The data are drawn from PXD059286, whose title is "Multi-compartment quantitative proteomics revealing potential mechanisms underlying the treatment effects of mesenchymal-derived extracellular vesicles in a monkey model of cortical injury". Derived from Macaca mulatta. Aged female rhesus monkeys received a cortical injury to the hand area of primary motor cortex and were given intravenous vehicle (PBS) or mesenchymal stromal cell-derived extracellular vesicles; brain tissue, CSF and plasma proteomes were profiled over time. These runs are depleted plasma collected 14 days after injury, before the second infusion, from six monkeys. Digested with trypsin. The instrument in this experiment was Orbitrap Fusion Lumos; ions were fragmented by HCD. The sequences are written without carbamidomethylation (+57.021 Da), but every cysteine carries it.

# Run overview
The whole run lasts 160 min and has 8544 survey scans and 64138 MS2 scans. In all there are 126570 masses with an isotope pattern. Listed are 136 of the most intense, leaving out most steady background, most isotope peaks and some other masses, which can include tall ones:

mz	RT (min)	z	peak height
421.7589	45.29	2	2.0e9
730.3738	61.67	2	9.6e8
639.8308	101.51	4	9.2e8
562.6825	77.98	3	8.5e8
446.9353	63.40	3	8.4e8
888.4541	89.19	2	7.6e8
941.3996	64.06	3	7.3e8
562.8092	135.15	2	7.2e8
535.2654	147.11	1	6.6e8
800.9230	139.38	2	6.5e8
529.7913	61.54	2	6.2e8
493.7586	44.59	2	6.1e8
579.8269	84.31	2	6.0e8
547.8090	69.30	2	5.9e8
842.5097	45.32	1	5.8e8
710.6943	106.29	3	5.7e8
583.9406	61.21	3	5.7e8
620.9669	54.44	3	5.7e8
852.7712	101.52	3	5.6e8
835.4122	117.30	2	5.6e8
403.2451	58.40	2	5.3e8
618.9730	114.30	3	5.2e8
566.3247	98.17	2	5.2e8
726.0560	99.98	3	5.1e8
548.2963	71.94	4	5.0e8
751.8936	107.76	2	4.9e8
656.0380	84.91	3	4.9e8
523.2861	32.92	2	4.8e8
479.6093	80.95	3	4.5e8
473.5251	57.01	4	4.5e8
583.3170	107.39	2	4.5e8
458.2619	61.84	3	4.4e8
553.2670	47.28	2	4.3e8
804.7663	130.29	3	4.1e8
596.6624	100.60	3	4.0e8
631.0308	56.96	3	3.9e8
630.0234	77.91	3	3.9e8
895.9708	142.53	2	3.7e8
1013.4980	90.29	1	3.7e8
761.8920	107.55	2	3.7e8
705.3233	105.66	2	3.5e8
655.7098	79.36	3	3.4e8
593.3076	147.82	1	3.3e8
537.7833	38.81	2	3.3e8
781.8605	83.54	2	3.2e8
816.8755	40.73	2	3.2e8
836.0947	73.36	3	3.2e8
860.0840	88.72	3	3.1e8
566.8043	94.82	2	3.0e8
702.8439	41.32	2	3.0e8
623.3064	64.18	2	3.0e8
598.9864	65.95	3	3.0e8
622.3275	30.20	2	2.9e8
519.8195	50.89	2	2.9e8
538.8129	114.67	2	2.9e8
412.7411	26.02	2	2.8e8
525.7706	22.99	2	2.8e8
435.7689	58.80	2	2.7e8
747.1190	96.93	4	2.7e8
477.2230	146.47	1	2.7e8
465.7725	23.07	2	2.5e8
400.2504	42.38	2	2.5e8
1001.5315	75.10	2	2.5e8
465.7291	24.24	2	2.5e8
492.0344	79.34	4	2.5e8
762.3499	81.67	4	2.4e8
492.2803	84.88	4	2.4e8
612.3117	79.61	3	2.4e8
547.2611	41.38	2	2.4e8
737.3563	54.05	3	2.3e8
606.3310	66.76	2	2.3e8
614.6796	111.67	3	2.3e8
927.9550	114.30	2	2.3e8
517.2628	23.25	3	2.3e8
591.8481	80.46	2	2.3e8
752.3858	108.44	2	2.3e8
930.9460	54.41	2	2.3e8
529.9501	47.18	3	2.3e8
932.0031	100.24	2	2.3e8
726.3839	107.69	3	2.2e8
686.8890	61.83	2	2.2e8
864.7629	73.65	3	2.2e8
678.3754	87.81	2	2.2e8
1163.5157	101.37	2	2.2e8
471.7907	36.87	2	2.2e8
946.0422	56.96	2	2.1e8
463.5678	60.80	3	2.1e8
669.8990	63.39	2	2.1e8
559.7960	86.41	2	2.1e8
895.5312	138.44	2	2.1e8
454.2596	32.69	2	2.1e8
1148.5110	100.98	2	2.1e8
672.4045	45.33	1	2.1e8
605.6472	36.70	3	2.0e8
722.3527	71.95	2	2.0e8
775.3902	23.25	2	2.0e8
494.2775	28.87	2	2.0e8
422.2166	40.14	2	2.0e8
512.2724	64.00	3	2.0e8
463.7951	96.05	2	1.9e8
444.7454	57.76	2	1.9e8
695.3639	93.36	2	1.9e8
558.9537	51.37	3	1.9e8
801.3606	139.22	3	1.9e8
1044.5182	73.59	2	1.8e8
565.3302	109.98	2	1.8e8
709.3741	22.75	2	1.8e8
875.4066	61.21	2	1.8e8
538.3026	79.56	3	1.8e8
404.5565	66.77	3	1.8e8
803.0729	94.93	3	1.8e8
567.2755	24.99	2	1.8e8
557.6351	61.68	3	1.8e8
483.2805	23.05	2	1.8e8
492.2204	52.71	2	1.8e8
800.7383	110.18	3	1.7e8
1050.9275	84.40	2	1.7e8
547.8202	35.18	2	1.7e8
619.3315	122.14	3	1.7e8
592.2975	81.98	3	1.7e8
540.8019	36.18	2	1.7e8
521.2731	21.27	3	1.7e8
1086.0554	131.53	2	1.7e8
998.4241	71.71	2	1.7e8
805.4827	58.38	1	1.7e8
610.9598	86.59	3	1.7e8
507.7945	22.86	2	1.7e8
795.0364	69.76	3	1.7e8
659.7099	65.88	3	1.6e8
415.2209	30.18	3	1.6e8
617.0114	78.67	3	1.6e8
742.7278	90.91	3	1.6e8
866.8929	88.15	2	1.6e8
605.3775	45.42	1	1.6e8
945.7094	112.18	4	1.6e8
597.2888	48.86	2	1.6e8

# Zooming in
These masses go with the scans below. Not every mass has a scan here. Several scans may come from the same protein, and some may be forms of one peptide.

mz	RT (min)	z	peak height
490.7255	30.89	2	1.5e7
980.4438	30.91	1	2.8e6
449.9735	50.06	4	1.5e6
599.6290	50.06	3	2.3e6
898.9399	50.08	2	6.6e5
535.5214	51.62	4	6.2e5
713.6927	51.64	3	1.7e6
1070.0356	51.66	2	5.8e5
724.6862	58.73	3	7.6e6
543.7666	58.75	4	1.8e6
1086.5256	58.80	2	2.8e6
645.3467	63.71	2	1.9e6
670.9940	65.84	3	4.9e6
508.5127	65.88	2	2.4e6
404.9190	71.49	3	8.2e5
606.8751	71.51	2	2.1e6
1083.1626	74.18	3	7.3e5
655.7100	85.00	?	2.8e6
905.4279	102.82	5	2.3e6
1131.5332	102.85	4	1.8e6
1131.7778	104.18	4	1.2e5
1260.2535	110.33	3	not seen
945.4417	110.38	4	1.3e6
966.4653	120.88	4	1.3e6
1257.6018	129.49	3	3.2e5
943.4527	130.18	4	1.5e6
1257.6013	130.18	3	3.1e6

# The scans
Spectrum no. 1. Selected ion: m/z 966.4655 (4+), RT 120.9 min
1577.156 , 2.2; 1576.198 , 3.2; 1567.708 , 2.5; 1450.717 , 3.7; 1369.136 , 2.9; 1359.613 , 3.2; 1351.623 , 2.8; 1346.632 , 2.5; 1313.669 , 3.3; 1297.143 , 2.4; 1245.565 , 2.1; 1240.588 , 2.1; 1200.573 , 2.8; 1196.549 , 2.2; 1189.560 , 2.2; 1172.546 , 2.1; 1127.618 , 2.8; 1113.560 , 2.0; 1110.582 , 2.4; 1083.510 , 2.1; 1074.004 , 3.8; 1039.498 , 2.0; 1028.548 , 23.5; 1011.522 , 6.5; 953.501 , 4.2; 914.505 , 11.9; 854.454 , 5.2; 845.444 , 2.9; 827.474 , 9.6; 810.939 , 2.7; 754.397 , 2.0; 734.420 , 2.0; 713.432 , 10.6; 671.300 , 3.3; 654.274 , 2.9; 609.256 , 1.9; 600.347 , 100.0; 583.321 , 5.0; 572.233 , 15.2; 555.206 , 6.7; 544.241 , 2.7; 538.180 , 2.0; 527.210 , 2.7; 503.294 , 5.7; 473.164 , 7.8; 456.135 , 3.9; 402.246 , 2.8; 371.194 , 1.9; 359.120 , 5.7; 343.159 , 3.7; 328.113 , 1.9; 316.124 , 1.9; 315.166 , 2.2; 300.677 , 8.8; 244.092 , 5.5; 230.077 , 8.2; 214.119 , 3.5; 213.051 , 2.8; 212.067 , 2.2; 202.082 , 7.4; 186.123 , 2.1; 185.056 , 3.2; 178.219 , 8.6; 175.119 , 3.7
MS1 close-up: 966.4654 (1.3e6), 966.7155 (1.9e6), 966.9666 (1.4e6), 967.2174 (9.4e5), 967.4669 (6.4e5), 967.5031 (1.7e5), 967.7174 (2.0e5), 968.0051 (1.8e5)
ID: DNENVVNEYSSDLEKHQLYIDETVNSNIPTNLR
Match probability: 0.90
Fragment ions:
ion	m/z
y(5)	600.35
y(9)	1028.55
b(5)	572.23
y(8)	914.51
y(6)	713.43
y(7)	827.47
y(5)++	300.68
b(2)	230.08
b(4)	473.16
a(2)	202.08
b(5)-NH3	555.21
y(9)-NH3	1011.52
y(4)	503.29
b(3)	359.12
internal NE	244.09
y(5)-NH3	583.32
b(4)-NH3	456.14
internal ENV	343.16
y(1)	175.12
internal NV	214.12
b(6)	671.30
b(23)-H2O++	1359.61
b(6)-NH3	654.27
b(2)-NH3	213.05
y(10)	1127.62
y(3)	402.25
y(10)-NH3	1110.58
b(2)-H2O	212.07
internal TVN	315.17
internal NV-CO	186.12
internal NSN	316.12

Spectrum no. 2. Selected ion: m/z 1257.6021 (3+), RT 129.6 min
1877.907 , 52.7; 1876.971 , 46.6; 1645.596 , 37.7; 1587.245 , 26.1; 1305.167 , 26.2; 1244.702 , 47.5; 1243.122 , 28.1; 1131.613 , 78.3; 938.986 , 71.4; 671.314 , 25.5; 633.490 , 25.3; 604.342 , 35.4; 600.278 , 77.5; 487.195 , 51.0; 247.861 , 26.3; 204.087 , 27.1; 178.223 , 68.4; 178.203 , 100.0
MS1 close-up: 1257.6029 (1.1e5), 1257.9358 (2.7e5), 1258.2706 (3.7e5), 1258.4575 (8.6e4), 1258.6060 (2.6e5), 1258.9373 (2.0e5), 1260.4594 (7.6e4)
ID: [Gln->pyro-Glu]-QGFGNIATNTDGKNYCGLPGEYWLGNDKISQLTR
Match probability: 0.60
Close rivals: anything else (confidence 0.40)
Fragment ions:
ion	m/z
y(10)	1131.61
b(6)	600.28
y(16)++	938.99
b(5)	487.20
y(11)	1244.70
y(16)	1876.97
y(5)	604.34
b(7)	671.31

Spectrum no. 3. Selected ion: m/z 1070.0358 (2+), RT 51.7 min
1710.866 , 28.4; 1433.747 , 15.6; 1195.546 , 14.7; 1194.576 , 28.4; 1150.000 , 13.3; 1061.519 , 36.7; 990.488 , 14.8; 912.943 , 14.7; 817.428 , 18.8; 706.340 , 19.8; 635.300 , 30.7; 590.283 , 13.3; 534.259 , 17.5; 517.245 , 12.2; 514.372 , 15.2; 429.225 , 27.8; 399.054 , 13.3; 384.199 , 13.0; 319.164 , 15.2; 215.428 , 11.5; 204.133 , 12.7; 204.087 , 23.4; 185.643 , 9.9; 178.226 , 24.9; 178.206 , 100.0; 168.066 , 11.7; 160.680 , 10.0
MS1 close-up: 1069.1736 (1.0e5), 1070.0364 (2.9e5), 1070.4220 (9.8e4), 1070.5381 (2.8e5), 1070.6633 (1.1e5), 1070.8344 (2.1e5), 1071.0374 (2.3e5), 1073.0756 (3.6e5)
ID: KWNPYKQGFGNIATNTDGK
Match probability: 0.99
Fragment ions:
ion	m/z
precursor-NH3++	1061.52
y(6)	635.30
y(12)	1194.58
y(16)	1710.87
b(3)	429.23
y(7)	706.34
b(6)	817.43
y(5)	534.26
b(12)	1433.75
y(3)	319.16
y(10)	990.49
y(17)++	912.94
y(2)	204.13

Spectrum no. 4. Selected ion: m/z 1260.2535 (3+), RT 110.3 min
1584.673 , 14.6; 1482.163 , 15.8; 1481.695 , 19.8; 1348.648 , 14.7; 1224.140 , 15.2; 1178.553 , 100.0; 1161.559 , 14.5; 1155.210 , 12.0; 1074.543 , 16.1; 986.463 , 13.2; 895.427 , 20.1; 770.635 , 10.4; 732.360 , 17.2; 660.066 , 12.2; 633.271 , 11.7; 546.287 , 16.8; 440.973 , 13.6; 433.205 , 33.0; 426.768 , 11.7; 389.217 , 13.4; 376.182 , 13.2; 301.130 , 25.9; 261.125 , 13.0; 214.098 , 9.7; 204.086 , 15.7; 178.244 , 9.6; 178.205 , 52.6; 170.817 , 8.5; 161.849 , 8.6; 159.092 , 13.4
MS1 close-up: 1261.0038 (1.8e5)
ID: WNPYKQGFGNIATNTDGKNYCGLPGEYWLGNDK as its M+1 isotope
Match probability: 0.90
Fragment ions:
ion	m/z
y(10)	1178.55
y(4)	433.21
b(2)	301.13
y(7)	895.43
y(6)	732.36
y(5)	546.29
y(12)	1348.65
internal PYK	389.22
immonium W	159.09
y(3)	376.18
internal PY	261.13

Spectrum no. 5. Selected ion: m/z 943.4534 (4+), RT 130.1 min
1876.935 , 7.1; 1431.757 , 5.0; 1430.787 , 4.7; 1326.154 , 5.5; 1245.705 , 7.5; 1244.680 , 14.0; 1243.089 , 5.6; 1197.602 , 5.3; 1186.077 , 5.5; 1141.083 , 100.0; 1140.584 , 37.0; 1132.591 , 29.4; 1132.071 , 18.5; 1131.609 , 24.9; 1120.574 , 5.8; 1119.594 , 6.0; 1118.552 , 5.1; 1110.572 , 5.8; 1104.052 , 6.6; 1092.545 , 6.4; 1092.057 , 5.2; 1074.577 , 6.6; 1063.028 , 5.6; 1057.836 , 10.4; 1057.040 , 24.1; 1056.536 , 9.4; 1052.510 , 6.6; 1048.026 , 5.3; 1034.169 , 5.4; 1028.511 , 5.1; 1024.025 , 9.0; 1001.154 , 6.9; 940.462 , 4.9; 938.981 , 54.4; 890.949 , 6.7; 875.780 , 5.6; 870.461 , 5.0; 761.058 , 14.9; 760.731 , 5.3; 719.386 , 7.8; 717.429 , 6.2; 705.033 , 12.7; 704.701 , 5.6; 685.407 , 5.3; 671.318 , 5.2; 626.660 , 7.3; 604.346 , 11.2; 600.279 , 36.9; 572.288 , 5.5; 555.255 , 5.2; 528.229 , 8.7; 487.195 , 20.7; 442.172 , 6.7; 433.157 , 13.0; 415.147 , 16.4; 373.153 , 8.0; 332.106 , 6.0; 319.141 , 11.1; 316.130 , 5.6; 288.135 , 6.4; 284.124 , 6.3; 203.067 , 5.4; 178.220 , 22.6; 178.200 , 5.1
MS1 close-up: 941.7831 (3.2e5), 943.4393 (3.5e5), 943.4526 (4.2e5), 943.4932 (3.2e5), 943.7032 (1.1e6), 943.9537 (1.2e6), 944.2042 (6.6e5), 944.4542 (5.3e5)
ID: [Gln->pyro-Glu]-QGFGNIATNTDGKNYCGLPGEYWLGNDKISQLTR
Match probability: 0.90
Fragment ions:
ion	m/z
y(16)++	938.98
b(6)	600.28
y(10)	1131.61
b(5)	487.20
y(11)	1244.68
y(5)	604.35
internal FGN	319.14
y(28)+++	1057.84
y(18)++	1024.03
b(4)	373.15
y(16)	1876.94
y(9)	1074.58
y(19)++	1104.05
a(3)	288.14
internal PGE	284.12
y(6)	717.43
b(3)	316.13
a(6)	572.29
y(23)-H2O++	1326.15
y(27)+++	1034.17
b(7)	671.32
y(12)	1430.79

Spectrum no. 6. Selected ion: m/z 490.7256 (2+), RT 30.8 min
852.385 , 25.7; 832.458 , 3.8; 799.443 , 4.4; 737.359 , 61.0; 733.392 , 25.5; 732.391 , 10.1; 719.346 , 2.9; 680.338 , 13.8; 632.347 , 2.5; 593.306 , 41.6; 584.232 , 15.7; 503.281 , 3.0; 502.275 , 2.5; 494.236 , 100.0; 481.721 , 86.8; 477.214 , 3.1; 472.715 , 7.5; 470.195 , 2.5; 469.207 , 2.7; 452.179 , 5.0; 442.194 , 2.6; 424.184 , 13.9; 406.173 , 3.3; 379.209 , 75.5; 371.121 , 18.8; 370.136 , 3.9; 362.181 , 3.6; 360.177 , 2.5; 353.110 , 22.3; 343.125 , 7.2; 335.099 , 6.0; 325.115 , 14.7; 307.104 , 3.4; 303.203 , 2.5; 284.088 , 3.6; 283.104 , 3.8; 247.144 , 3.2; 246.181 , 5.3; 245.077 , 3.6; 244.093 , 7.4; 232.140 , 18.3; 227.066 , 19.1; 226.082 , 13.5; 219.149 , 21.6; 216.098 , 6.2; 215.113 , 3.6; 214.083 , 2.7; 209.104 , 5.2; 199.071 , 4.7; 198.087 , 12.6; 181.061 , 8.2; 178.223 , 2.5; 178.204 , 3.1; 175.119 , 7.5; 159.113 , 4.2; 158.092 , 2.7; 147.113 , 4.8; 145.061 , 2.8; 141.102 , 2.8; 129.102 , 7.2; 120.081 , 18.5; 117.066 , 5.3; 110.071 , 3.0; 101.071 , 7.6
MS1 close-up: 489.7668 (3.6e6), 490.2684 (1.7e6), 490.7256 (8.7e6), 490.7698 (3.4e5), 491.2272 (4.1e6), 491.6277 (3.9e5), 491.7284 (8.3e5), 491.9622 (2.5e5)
ID: QDGSVDFGR
Match probability: 0.99
Fragment ions:
ion	m/z
y(4)	494.24
precursor-H2O++	481.72
y(3)	379.21
y(7)	737.36
y(5)	593.31
y(8)	852.39
b(2)-NH3	227.07
b(4)-NH3	371.12
immonium F	120.08
y(2)	232.14
b(6)-H2O	584.23
y(6)	680.34
b(2)-H2O	226.08
a(1)	101.07
y(1)	175.12
b(2)	244.09
a(2)	216.10
internal GS-CO	117.07
b(4)-H2O	370.14
b(3)-H2O	283.10
y(2)-NH3	215.11
b(3)-NH3	284.09
y(3)-NH3	362.18
y(4)-NH3	477.21
y(7)-H2O	719.35
internal GS	145.06
y(1)-NH3	158.09
b(5)-H2O	469.21
y(7)-H2O++	360.18

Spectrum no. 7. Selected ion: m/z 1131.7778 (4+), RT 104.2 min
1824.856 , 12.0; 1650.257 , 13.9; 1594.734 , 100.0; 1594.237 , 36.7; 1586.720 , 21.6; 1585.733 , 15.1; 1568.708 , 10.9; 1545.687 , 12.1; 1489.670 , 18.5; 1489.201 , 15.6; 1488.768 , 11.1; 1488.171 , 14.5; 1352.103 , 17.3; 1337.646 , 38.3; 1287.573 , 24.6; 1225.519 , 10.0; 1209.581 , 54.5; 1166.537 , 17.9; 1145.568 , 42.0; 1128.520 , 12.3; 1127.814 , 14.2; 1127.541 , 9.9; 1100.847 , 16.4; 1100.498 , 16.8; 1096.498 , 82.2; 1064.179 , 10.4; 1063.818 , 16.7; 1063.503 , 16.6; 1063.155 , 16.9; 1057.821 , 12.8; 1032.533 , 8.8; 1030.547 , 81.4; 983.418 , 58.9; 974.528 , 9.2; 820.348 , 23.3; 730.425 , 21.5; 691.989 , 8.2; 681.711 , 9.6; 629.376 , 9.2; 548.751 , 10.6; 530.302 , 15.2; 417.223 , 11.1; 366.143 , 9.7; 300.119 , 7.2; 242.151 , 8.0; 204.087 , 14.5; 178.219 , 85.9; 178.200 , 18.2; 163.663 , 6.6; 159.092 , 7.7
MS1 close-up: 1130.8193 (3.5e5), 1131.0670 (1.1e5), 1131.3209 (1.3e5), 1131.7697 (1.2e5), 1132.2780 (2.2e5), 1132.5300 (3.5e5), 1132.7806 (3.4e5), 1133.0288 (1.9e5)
ID: KGGETSEMYLIQPDSSVKPYRVYCDMNTEN[Deamidated]GGWTVIQNR
Match probability: 0.90
Fragment ions:
ion	m/z
y(27)++ isotope	1594.73
b(10)	1096.50
y(9)	1030.55
b(9)	983.42
b(11)	1209.58
y(10)	1145.57
b(12)	1337.65
y(27)++	1594.24
y(21)++	1287.57
b(8)	820.35
y(6)	730.43
y(27)+++	1063.16
y(4)	530.30
y(27)-NH3++	1585.73
y(25)++	1488.17
y(26)++	1545.69
y(3)	417.22
b(10)++	548.75
precursor-NH3++++	1127.54
y(5)	629.38
internal IQ	242.15
immonium W	159.09
internal PDS	300.12

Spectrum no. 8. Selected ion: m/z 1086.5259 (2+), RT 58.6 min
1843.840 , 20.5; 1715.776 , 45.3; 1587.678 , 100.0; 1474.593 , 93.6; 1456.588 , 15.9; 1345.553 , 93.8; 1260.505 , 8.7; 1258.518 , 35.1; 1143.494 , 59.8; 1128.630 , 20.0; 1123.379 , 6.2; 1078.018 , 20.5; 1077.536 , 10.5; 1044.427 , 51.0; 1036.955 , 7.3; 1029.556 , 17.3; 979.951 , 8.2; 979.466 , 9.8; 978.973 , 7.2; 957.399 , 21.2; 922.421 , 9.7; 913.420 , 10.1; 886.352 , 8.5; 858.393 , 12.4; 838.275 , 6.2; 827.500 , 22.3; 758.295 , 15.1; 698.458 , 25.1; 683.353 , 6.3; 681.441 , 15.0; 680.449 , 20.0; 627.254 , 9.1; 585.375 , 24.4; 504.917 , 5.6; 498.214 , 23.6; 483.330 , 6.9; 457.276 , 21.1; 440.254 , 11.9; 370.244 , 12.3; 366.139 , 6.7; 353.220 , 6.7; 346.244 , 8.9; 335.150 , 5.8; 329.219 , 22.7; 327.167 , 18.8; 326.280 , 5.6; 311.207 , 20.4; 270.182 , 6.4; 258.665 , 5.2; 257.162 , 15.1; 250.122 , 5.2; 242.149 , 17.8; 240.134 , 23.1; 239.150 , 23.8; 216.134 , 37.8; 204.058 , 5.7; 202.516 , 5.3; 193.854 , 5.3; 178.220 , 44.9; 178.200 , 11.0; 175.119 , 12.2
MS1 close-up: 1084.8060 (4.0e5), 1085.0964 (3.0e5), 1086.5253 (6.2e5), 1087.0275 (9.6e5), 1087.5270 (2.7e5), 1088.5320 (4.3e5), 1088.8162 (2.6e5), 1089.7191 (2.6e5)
ID: SKIQKLESDVSAQMEYCR
Match probability: 0.99
Fragment ions:
ion	m/z
y(13)	1587.68
y(11)	1345.55
y(12)	1474.59
y(9)	1143.49
y(8)	1044.43
y(14)	1715.78
b(2)	216.13
y(10)	1258.52
b(6)	698.46
b(5)	585.38
y(3)	498.21
b(3)	329.22
b(7)	827.50
y(7)	957.40
b(4)	457.28
precursor-NH3++	1078.02
y(15)	1843.84
b(3)-H2O	311.21
b(6)-H2O	680.45
b(10)	1128.63
internal IQ	242.15
b(9)	1029.56
y(12)-H2O	1456.59
internal QK	257.16
y(5)	758.30
y(14)++	858.39
internal KIQ	370.24
y(1)	175.12
b(4)-NH3	440.25
y(15)-H2O++	913.42
y(16)++ isotope	979.47
y(15)++	922.42
y(4)	627.25
y(6)	886.35
y(16)++	978.97
internal IQKL	483.33
y(2)	335.15

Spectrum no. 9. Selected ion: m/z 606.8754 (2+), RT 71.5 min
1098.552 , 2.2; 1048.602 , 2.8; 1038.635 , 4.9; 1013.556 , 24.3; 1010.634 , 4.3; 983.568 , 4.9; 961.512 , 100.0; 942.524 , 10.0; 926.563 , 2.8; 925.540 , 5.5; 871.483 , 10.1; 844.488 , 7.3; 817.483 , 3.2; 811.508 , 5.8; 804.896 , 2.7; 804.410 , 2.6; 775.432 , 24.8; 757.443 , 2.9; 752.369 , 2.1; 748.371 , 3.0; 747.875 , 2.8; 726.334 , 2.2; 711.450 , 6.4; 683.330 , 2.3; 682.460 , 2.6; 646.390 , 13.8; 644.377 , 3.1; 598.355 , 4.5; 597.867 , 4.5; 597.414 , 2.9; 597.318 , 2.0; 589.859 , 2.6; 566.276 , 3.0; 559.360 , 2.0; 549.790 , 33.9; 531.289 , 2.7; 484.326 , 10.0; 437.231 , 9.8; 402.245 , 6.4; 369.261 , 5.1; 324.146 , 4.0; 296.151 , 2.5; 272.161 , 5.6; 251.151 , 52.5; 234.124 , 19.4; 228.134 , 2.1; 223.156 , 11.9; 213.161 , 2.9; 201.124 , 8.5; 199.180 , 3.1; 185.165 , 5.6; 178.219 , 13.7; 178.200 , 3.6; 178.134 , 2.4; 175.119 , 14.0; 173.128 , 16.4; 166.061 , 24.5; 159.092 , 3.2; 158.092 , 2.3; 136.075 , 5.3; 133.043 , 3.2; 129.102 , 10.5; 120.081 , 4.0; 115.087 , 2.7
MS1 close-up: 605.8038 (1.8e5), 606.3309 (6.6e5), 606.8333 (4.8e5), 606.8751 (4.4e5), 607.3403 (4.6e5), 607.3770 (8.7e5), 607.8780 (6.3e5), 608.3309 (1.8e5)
ID: VLRSILENLR
Match probability: 0.90
Fragment ions:
ion	m/z
y(1)	175.12
y(7)	844.49
y(3)	402.25
b(7)	811.51
a(2)	185.17
b(8)	925.54
b(3)	369.26
y(8)-NH3	983.57
b(9)	1038.64
precursor-NH3++	598.36
precursor-H2O++	597.87
a(9)	1010.63
y(5)	644.38
b(2)	213.16
y(6)	757.44
y(4)	531.29
b(6)	682.46
y(1)-NH3	158.09
Probably mixed in: IHWESASLLR (2+), giving b(2) 251.15, b(3) 437.23, y(5) 559.36, b(4) 566.28, y(6) 646.39, y(7) 775.43, y(8) 961.51

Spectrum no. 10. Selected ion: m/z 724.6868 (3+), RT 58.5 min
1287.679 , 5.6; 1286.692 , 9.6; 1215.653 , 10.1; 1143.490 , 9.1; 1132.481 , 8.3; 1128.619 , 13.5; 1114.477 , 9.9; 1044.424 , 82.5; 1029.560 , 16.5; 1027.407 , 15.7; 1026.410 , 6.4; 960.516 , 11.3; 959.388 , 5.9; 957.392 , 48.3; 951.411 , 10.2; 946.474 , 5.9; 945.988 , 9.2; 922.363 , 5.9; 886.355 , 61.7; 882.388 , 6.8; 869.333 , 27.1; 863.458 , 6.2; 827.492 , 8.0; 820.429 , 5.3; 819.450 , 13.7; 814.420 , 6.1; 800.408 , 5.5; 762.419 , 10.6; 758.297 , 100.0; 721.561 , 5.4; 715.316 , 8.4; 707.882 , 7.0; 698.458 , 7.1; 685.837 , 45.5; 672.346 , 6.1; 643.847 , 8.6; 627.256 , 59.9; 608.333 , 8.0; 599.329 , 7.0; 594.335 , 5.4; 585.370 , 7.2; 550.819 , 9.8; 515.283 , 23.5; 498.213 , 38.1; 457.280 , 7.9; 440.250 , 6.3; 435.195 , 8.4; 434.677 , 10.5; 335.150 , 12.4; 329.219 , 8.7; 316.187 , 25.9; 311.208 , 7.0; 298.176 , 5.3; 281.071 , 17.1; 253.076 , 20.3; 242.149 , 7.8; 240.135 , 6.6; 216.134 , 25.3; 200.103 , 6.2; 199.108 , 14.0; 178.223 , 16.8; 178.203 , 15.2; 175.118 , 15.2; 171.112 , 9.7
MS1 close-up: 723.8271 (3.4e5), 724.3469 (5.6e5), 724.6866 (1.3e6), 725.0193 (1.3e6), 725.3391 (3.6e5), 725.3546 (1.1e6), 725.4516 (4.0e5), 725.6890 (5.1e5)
Same neutral mass as scan 8, at another charge and at about the same time. Shared peaks include scan 8's y(2), y(3), y(4), y(5), y(6), y(7), y(8) and y(9).
ID: SKIQKLESDVSAQMEYCR
Match probability: 0.99
Fragment ions:
ion	m/z
y(5)	758.30
y(8)	1044.42
y(6)	886.36
y(4)	627.26
y(7)	957.39
y(3)	498.21
y(6)-NH3	869.33
b(2)	216.13
b(9)++	515.28
b(9)	1029.56
y(8)-NH3	1027.41
y(1)	175.12
b(2)-NH3	199.11
b(10)	1128.62
y(2)	335.15
y(6)-H2O++	434.68
b(11)	1215.65
b(12)	1286.69
y(9)	1143.49
b(3)	329.22
b(12)++	643.85
b(11)++	608.33
b(7)	827.49
b(4)	457.28
internal IQ	242.15
b(5)	585.37
b(6)	698.46
b(13)++	707.88
b(3)-H2O	311.21
b(11)-H2O++	599.33
y(8)-H2O	1026.41
b(4)-NH3	440.25
internal AQ	200.10

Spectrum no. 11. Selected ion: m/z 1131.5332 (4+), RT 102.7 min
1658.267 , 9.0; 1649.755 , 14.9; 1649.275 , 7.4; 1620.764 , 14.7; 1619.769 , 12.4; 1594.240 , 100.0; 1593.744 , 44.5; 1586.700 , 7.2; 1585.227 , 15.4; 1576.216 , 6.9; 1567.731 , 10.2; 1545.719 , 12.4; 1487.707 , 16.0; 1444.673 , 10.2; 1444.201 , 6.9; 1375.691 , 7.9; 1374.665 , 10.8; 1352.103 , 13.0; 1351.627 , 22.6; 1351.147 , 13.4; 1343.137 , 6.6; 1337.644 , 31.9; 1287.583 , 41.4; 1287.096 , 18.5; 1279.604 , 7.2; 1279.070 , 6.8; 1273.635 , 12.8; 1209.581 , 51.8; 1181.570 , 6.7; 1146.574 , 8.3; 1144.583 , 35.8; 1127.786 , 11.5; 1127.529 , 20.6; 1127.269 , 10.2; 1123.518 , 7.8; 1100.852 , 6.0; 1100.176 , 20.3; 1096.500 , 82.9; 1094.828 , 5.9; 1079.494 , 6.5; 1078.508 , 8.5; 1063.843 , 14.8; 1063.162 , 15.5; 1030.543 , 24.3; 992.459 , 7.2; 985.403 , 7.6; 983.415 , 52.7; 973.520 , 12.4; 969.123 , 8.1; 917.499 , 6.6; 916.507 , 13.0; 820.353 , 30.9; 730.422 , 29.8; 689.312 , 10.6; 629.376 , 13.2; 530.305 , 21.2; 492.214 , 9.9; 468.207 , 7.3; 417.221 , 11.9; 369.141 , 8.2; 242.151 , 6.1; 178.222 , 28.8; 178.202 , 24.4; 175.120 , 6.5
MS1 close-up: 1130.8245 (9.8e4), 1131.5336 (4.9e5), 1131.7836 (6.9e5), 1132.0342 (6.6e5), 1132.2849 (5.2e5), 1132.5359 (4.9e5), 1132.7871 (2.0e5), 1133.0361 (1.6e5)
Relative to scan 7, the neutral mass is about 0.98 Da lighter. The peaks in common include scan 7's b(10), b(11), b(12), y(3), y(4), y(5), y(6) and y(9). Moved by the same mass, divided by the ion's charge: that scan's y(10) to 1144.58, y(21)++ to 1287.10, y(25)++ to 1487.71, y(27)++ to 1593.74.
ID: KGGETSEMYLIQPDSSVKPYRVYCDMNTENGGWTVIQNR
Match probability: 0.99
Fragment ions:
ion	m/z
y(27)++ isotope	1594.24
b(10)	1096.50
b(9)	983.42
b(11)	1209.58
y(27)++	1593.74
y(10)	1144.58
b(12)	1337.64
b(8)	820.35
y(6)	730.42
y(9)	1030.54
y(4)	530.31
precursor-NH3++++ isotope	1127.53
y(21)++	1287.10
y(25)++	1487.71
y(27)-NH3++	1585.23
y(14) isotope	1620.76
y(22)++	1351.15
y(5)	629.38
y(7)	916.51
y(11)	1273.64
y(8)	973.52
y(14)	1619.77
y(3)	417.22
precursor-NH3++++ 2nd isotope	1127.79
y(12)	1374.67
b(7)	689.31
precursor-NH3++++	1127.27
b(9)++	492.21
y(28)-NH3++	1649.28
y(24)++	1444.20
y(1)	175.12
internal IQ	242.15

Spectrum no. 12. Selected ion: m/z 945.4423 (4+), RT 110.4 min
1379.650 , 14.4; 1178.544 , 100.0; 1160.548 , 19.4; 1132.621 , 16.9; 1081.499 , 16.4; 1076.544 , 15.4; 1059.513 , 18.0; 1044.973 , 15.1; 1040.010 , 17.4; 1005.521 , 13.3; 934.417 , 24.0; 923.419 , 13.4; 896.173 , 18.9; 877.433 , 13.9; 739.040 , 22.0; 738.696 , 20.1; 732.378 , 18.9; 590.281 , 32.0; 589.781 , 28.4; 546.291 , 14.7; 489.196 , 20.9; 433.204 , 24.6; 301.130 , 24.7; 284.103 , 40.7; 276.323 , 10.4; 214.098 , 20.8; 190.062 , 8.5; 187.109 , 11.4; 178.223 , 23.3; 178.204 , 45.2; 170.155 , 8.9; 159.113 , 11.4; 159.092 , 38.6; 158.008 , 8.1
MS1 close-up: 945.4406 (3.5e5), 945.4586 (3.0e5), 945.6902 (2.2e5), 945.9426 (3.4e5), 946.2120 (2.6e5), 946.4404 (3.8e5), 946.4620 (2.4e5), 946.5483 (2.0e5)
ID: WNPYKQGFGNIATNTDGKNYCGLPGEYWLGNDK as its M+1 isotope
Match probability: 0.60
Close rivals: anything else (confidence 0.40)
Fragment ions:
ion	m/z
y(10)	1178.54
b(2)-NH3	284.10
immonium W	159.09
y(10)++ isotope	590.28
y(10)++	589.78
b(2)	301.13
y(4)	433.20
y(10)-H2O	1160.55
y(6)	732.38
y(9)	1081.50
y(5)	546.29
y(7)-H2O	877.43

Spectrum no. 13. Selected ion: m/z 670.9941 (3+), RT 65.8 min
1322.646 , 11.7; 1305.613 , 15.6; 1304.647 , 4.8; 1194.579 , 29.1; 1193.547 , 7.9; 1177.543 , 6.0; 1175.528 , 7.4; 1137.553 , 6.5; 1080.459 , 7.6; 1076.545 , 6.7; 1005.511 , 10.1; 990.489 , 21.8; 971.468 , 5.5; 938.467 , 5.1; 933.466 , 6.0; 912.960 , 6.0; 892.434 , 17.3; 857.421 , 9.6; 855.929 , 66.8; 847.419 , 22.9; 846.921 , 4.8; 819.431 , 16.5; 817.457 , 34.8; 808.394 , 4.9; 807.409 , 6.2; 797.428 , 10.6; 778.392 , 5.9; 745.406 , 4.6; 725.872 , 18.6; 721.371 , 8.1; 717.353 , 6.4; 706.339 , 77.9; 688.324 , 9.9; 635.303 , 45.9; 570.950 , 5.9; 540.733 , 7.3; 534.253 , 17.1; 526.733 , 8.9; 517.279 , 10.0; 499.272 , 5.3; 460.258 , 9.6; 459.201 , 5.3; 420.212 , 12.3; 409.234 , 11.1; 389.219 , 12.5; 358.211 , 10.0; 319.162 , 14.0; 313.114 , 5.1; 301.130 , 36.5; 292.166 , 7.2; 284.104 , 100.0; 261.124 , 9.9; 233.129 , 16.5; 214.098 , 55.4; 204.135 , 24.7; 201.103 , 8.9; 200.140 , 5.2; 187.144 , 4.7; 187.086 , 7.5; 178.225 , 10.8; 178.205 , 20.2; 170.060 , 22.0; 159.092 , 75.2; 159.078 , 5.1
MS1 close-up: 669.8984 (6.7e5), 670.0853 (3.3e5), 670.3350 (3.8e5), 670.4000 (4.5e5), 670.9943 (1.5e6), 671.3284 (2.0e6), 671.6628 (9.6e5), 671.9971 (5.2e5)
Against scan 3, the neutral mass is about 128.10 Da lighter. Shared peaks include scan 3's y(2), y(3), y(5), y(6), y(7), y(10), y(12) and y(17)++. Moved by the same mass: scan 3's b(3) to 301.13 (b(2) here).
ID: WNPYKQGFGNIATNTDGK
Match probability: 0.99
Fragment ions:
ion	m/z
b(2)-NH3	284.10
y(7)	706.34
immonium W	159.09
y(16)++	855.93
y(6)	635.30
b(2)	301.13
y(12)	1194.58
y(2)	204.14
y(16)-NH3++	847.42
y(10)	990.49
y(14)++	725.87
y(5)	534.25
y(8)	819.43
internal PY-CO	233.13
y(3)	319.16
internal PYK	389.22
y(4)	420.21
y(13)	1322.65
internal PYKQ	517.28
internal PY	261.12
y(7)-H2O	688.32
internal PYKQGF	721.37
b(10)-NH3	1175.53
internal YK	292.17
y(11)	1137.55
y(14)-NH3++	717.35
y(15)++	807.41
y(12)-NH3	1177.54
y(9)	933.47
y(17)++	912.96
y(13)-H2O	1304.65
b(15)++	846.92

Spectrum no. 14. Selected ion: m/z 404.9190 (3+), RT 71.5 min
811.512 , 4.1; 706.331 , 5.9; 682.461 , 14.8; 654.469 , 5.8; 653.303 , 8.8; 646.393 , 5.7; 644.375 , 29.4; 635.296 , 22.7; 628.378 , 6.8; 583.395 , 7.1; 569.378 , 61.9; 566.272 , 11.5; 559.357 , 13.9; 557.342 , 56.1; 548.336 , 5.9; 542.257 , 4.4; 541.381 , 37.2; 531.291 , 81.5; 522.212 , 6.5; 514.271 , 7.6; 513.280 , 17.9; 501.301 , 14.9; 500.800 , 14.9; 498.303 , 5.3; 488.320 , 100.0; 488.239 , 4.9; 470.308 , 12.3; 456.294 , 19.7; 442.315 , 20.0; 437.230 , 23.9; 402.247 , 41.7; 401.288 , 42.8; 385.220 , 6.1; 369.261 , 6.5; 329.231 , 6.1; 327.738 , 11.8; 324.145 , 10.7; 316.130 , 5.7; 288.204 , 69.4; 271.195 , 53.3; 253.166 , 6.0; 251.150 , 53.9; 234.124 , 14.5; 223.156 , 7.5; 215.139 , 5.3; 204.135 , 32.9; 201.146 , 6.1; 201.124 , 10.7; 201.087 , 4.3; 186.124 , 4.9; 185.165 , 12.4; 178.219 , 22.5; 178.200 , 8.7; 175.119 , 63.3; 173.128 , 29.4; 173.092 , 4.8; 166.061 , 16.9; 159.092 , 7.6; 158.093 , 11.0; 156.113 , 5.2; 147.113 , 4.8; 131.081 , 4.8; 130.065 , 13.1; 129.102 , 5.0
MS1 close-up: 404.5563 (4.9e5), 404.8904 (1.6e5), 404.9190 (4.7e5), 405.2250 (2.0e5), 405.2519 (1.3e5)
Same neutral mass as scan 9, at another charge and at about the same time. Recurring here: scan 9's b(3), b(6), b(7), y(1), y(3), y(4) and y(5).
ID: VLRSILENLR
Match probability: 0.99
Fragment ions:
ion	m/z
y(4)	531.29
y(2)	288.20
y(1)	175.12
b(5)	569.38
y(9)++	557.34
y(3)	402.25
a(5)	541.38
y(5)	644.38
internal SI-CO	173.13
b(4)	456.29
y(4)-H2O	513.28
y(8)++ isotope	501.30
y(8)++	500.80
b(6)	682.46
a(2)	185.17
internal LRSI	470.31
y(1)-NH3	158.09
internal SI	201.12
b(3)	369.26
y(3)-NH3	385.22
y(9)-H2O++	548.34
a(6)	654.47
b(7)	811.51
Probably mixed in: IHWESASLLR (3+), giving b(2) 251.15, y(3) 401.29, b(3) 437.23, y(4) 488.32, y(5) 559.36, b(4) 566.27, y(6) 646.39, b(5) 653.30

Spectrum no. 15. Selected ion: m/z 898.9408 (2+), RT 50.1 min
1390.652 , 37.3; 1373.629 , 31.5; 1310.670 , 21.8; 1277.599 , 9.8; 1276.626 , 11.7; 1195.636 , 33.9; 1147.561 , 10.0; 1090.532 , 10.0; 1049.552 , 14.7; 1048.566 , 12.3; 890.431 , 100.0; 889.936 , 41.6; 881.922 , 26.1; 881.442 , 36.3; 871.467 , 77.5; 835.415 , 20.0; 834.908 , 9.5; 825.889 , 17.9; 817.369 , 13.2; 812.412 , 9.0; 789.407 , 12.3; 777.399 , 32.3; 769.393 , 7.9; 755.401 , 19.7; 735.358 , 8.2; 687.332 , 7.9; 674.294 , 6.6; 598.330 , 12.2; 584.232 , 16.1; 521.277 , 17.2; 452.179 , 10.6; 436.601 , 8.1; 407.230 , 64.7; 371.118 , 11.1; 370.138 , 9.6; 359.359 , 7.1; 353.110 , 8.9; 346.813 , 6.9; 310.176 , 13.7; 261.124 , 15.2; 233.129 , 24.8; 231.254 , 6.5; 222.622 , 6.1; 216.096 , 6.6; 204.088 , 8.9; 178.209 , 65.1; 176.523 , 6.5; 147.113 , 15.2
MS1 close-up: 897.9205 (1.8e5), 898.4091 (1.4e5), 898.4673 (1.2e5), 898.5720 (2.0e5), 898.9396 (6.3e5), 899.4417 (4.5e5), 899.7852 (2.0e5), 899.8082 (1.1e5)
Against scan 6, the neutral mass is about 816.43 Da heavier. Moved by the same mass: scan 6's y(2) to 1048.57 (y(8) here), y(3) to 1195.64 (y(9) here), y(4) to 1310.67 (y(10) here).
ID: QDGSVDFGRKWNPYK
Match probability: 0.99
Fragment ions:
ion	m/z
precursor-NH3++	890.43
y(3)	407.23
precursor-H2O++	889.94
b(12)	1390.65
y(9)	1195.64
y(13)++	777.40
b(12)-NH3	1373.63
internal PY-CO	233.13
y(10)	1310.67
b(14)++	825.89
y(4)	521.28
b(6)-H2O	584.23
y(1)	147.11
internal PY	261.12
y(2)	310.18
b(14)-NH3++	817.37
y(8)	1048.57
y(9)++	598.33
b(11)	1276.63
b(4)-NH3	371.12
b(10)	1090.53
b(4)-H2O	370.14
y(14)++	834.91
b(13)-H2O++	735.36
a(2)	216.10

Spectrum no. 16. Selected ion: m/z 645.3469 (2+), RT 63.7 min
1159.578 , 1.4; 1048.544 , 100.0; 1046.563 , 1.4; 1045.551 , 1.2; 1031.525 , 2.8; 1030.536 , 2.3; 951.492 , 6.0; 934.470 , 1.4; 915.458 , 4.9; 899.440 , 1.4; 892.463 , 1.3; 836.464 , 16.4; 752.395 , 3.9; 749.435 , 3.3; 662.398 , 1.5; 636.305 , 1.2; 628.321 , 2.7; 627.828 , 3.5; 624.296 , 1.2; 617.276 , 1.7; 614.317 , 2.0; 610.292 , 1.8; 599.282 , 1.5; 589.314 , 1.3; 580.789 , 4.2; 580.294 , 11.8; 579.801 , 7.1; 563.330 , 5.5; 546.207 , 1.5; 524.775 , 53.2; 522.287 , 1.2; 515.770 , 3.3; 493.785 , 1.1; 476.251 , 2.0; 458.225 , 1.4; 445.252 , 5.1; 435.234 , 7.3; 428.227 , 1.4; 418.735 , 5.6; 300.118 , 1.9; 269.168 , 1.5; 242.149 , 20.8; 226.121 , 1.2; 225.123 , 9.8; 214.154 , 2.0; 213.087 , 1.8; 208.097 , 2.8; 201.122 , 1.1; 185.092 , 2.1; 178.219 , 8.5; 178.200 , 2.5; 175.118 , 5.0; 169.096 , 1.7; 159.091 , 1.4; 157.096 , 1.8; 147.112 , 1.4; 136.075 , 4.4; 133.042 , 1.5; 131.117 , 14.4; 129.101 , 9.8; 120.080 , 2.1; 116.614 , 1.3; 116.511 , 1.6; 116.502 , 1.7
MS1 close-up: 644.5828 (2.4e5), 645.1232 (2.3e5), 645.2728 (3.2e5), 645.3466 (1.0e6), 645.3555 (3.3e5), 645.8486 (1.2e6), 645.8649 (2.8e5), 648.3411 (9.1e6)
ID: IQPDSSVKPYR
Match probability: 0.99
Fragment ions:
ion	m/z
y(9)	1048.54
y(9)++	524.78
b(2)	242.15
y(7)	836.46
y(10)-NH3++	580.29
b(2)-NH3	225.12
y(3)	435.23
y(10)-H2O++	579.80
y(8)	951.49
y(7)++	418.74
y(4)	563.33
y(1)	175.12
immonium Y	136.08
y(9)-H2O++	515.77
y(6)	749.44
y(9)-NH3	1031.53
y(9)-H2O	1030.54
internal PD-CO	185.09
internal PDSSVK	614.32
a(2)	214.15
y(8)++	476.25
internal PDS	300.12
internal PD	213.09
y(5)	662.40
y(8)-NH3	934.47
b(8)++	428.23
y(10)-NH3	1159.58
internal QP	226.12

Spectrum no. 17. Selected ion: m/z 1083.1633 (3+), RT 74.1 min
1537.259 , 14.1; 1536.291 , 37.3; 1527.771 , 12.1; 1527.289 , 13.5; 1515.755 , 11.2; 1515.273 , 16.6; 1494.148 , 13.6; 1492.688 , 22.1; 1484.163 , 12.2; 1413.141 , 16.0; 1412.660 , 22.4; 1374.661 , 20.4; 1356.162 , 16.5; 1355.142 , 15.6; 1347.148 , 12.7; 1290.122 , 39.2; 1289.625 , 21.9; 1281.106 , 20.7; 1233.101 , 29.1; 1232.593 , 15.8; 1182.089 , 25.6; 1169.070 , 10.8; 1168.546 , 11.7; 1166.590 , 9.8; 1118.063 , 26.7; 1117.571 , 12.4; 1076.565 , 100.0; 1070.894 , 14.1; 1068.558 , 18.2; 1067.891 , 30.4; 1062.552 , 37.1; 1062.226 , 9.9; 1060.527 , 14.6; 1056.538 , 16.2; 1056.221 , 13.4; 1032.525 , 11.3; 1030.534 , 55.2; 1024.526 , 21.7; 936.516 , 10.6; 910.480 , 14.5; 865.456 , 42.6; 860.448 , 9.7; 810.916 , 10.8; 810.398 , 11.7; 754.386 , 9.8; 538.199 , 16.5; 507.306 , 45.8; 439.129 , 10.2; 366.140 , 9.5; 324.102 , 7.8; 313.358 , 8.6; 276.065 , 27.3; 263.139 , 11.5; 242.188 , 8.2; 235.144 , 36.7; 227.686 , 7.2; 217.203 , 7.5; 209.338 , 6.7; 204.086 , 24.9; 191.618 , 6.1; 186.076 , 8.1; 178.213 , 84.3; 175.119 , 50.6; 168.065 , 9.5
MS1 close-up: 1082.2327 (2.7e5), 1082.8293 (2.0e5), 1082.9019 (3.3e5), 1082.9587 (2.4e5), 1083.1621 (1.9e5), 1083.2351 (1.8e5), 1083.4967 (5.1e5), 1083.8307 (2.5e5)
ID: VYCDMNTENGGWTVIQNRQDGSVDFGRK as its M+1 isotope
Match probability: 0.90
Fragment ions:
ion	m/z
y(4)	507.31
y(8)	865.46
y(23)++ isotope	1290.12
a(2)	235.14
y(22)++ isotope	1233.10
y(21)++	1182.09
y(25)++	1412.66
y(26)++	1492.69
y(23)++	1289.63
y(23)-NH3++	1281.11
b(4)	538.20
y(22)++	1232.59
y(24)++	1355.14
y(19)++	1060.53
y(16)++	910.48
y(20)++	1117.57
y(26)-NH3++	1484.16
b(2)	263.14
internal YCD	439.13

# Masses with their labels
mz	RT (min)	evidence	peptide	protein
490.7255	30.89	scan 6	QDGSVDFGR	FGB
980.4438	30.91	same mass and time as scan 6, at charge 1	QDGSVDFGR	FGB
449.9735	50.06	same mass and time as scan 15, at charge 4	QDGSVDFGRKWNPYK	FGB
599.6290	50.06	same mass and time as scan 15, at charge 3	QDGSVDFGRKWNPYK	FGB
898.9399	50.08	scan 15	QDGSVDFGRKWNPYK	FGB
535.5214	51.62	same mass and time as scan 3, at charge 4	KWNPYKQGFGNIATNTDGK	FGB
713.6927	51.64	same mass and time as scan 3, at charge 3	KWNPYKQGFGNIATNTDGK	FGB
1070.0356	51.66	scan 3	KWNPYKQGFGNIATNTDGK	FGB
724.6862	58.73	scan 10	SKIQKLESDVSAQMEYCR	FGB
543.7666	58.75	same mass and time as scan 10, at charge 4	SKIQKLESDVSAQMEYCR	FGB
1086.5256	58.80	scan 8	SKIQKLESDVSAQMEYCR	FGB
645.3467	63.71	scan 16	IQPDSSVKPYR	FGB
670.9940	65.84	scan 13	WNPYKQGFGNIATNTDGK	FGB
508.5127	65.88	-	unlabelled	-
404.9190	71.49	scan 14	VLRSILENLR	FGB
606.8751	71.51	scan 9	VLRSILENLR	FGB
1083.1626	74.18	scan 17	VYCDMNTENGGWTVIQNRQDGSVDFGRK as its M+1 isotope	FGB
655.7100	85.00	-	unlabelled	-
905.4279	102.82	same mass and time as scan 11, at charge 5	KGGETSEMYLIQPDSSVKPYRVYCDMNTENGGWTVIQNR	FGB
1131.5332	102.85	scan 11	KGGETSEMYLIQPDSSVKPYRVYCDMNTENGGWTVIQNR	FGB
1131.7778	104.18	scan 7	KGGETSEMYLIQPDSSVKPYRVYCDMNTEN[Deamidated]GGWTVIQNR	FGB
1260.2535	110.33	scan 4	WNPYKQGFGNIATNTDGKNYCGLPGEYWLGNDK as its M+1 isotope	FGB
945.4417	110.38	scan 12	WNPYKQGFGNIATNTDGKNYCGLPGEYWLGNDK as its M+1 isotope (uncertain)	FGB, if the peptide is right
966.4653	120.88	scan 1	DNENVVNEYSSDLEKHQLYIDETVNSNIPTNLR	FGB
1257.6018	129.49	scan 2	[Gln->pyro-Glu]-QGFGNIATNTDGKNYCGLPGEYWLGNDKISQLTR (uncertain)	FGB, if the peptide is right
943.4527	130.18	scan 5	[Gln->pyro-Glu]-QGFGNIATNTDGKNYCGLPGEYWLGNDKISQLTR	FGB
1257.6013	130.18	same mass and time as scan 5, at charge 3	[Gln->pyro-Glu]-QGFGNIATNTDGKNYCGLPGEYWLGNDKISQLTR	FGB

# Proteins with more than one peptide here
- Scans 1, 3, 4, 5, 6, 7, 8, 9, 10, 11, 13, 14, 15, 16 and 17: 12 peptides of Fibrinogen beta chain (FGB, F6UZ87). These scans cover residues 164-224 and 247-334 of its 491 residues. Scans 2 and 12 may belong here too.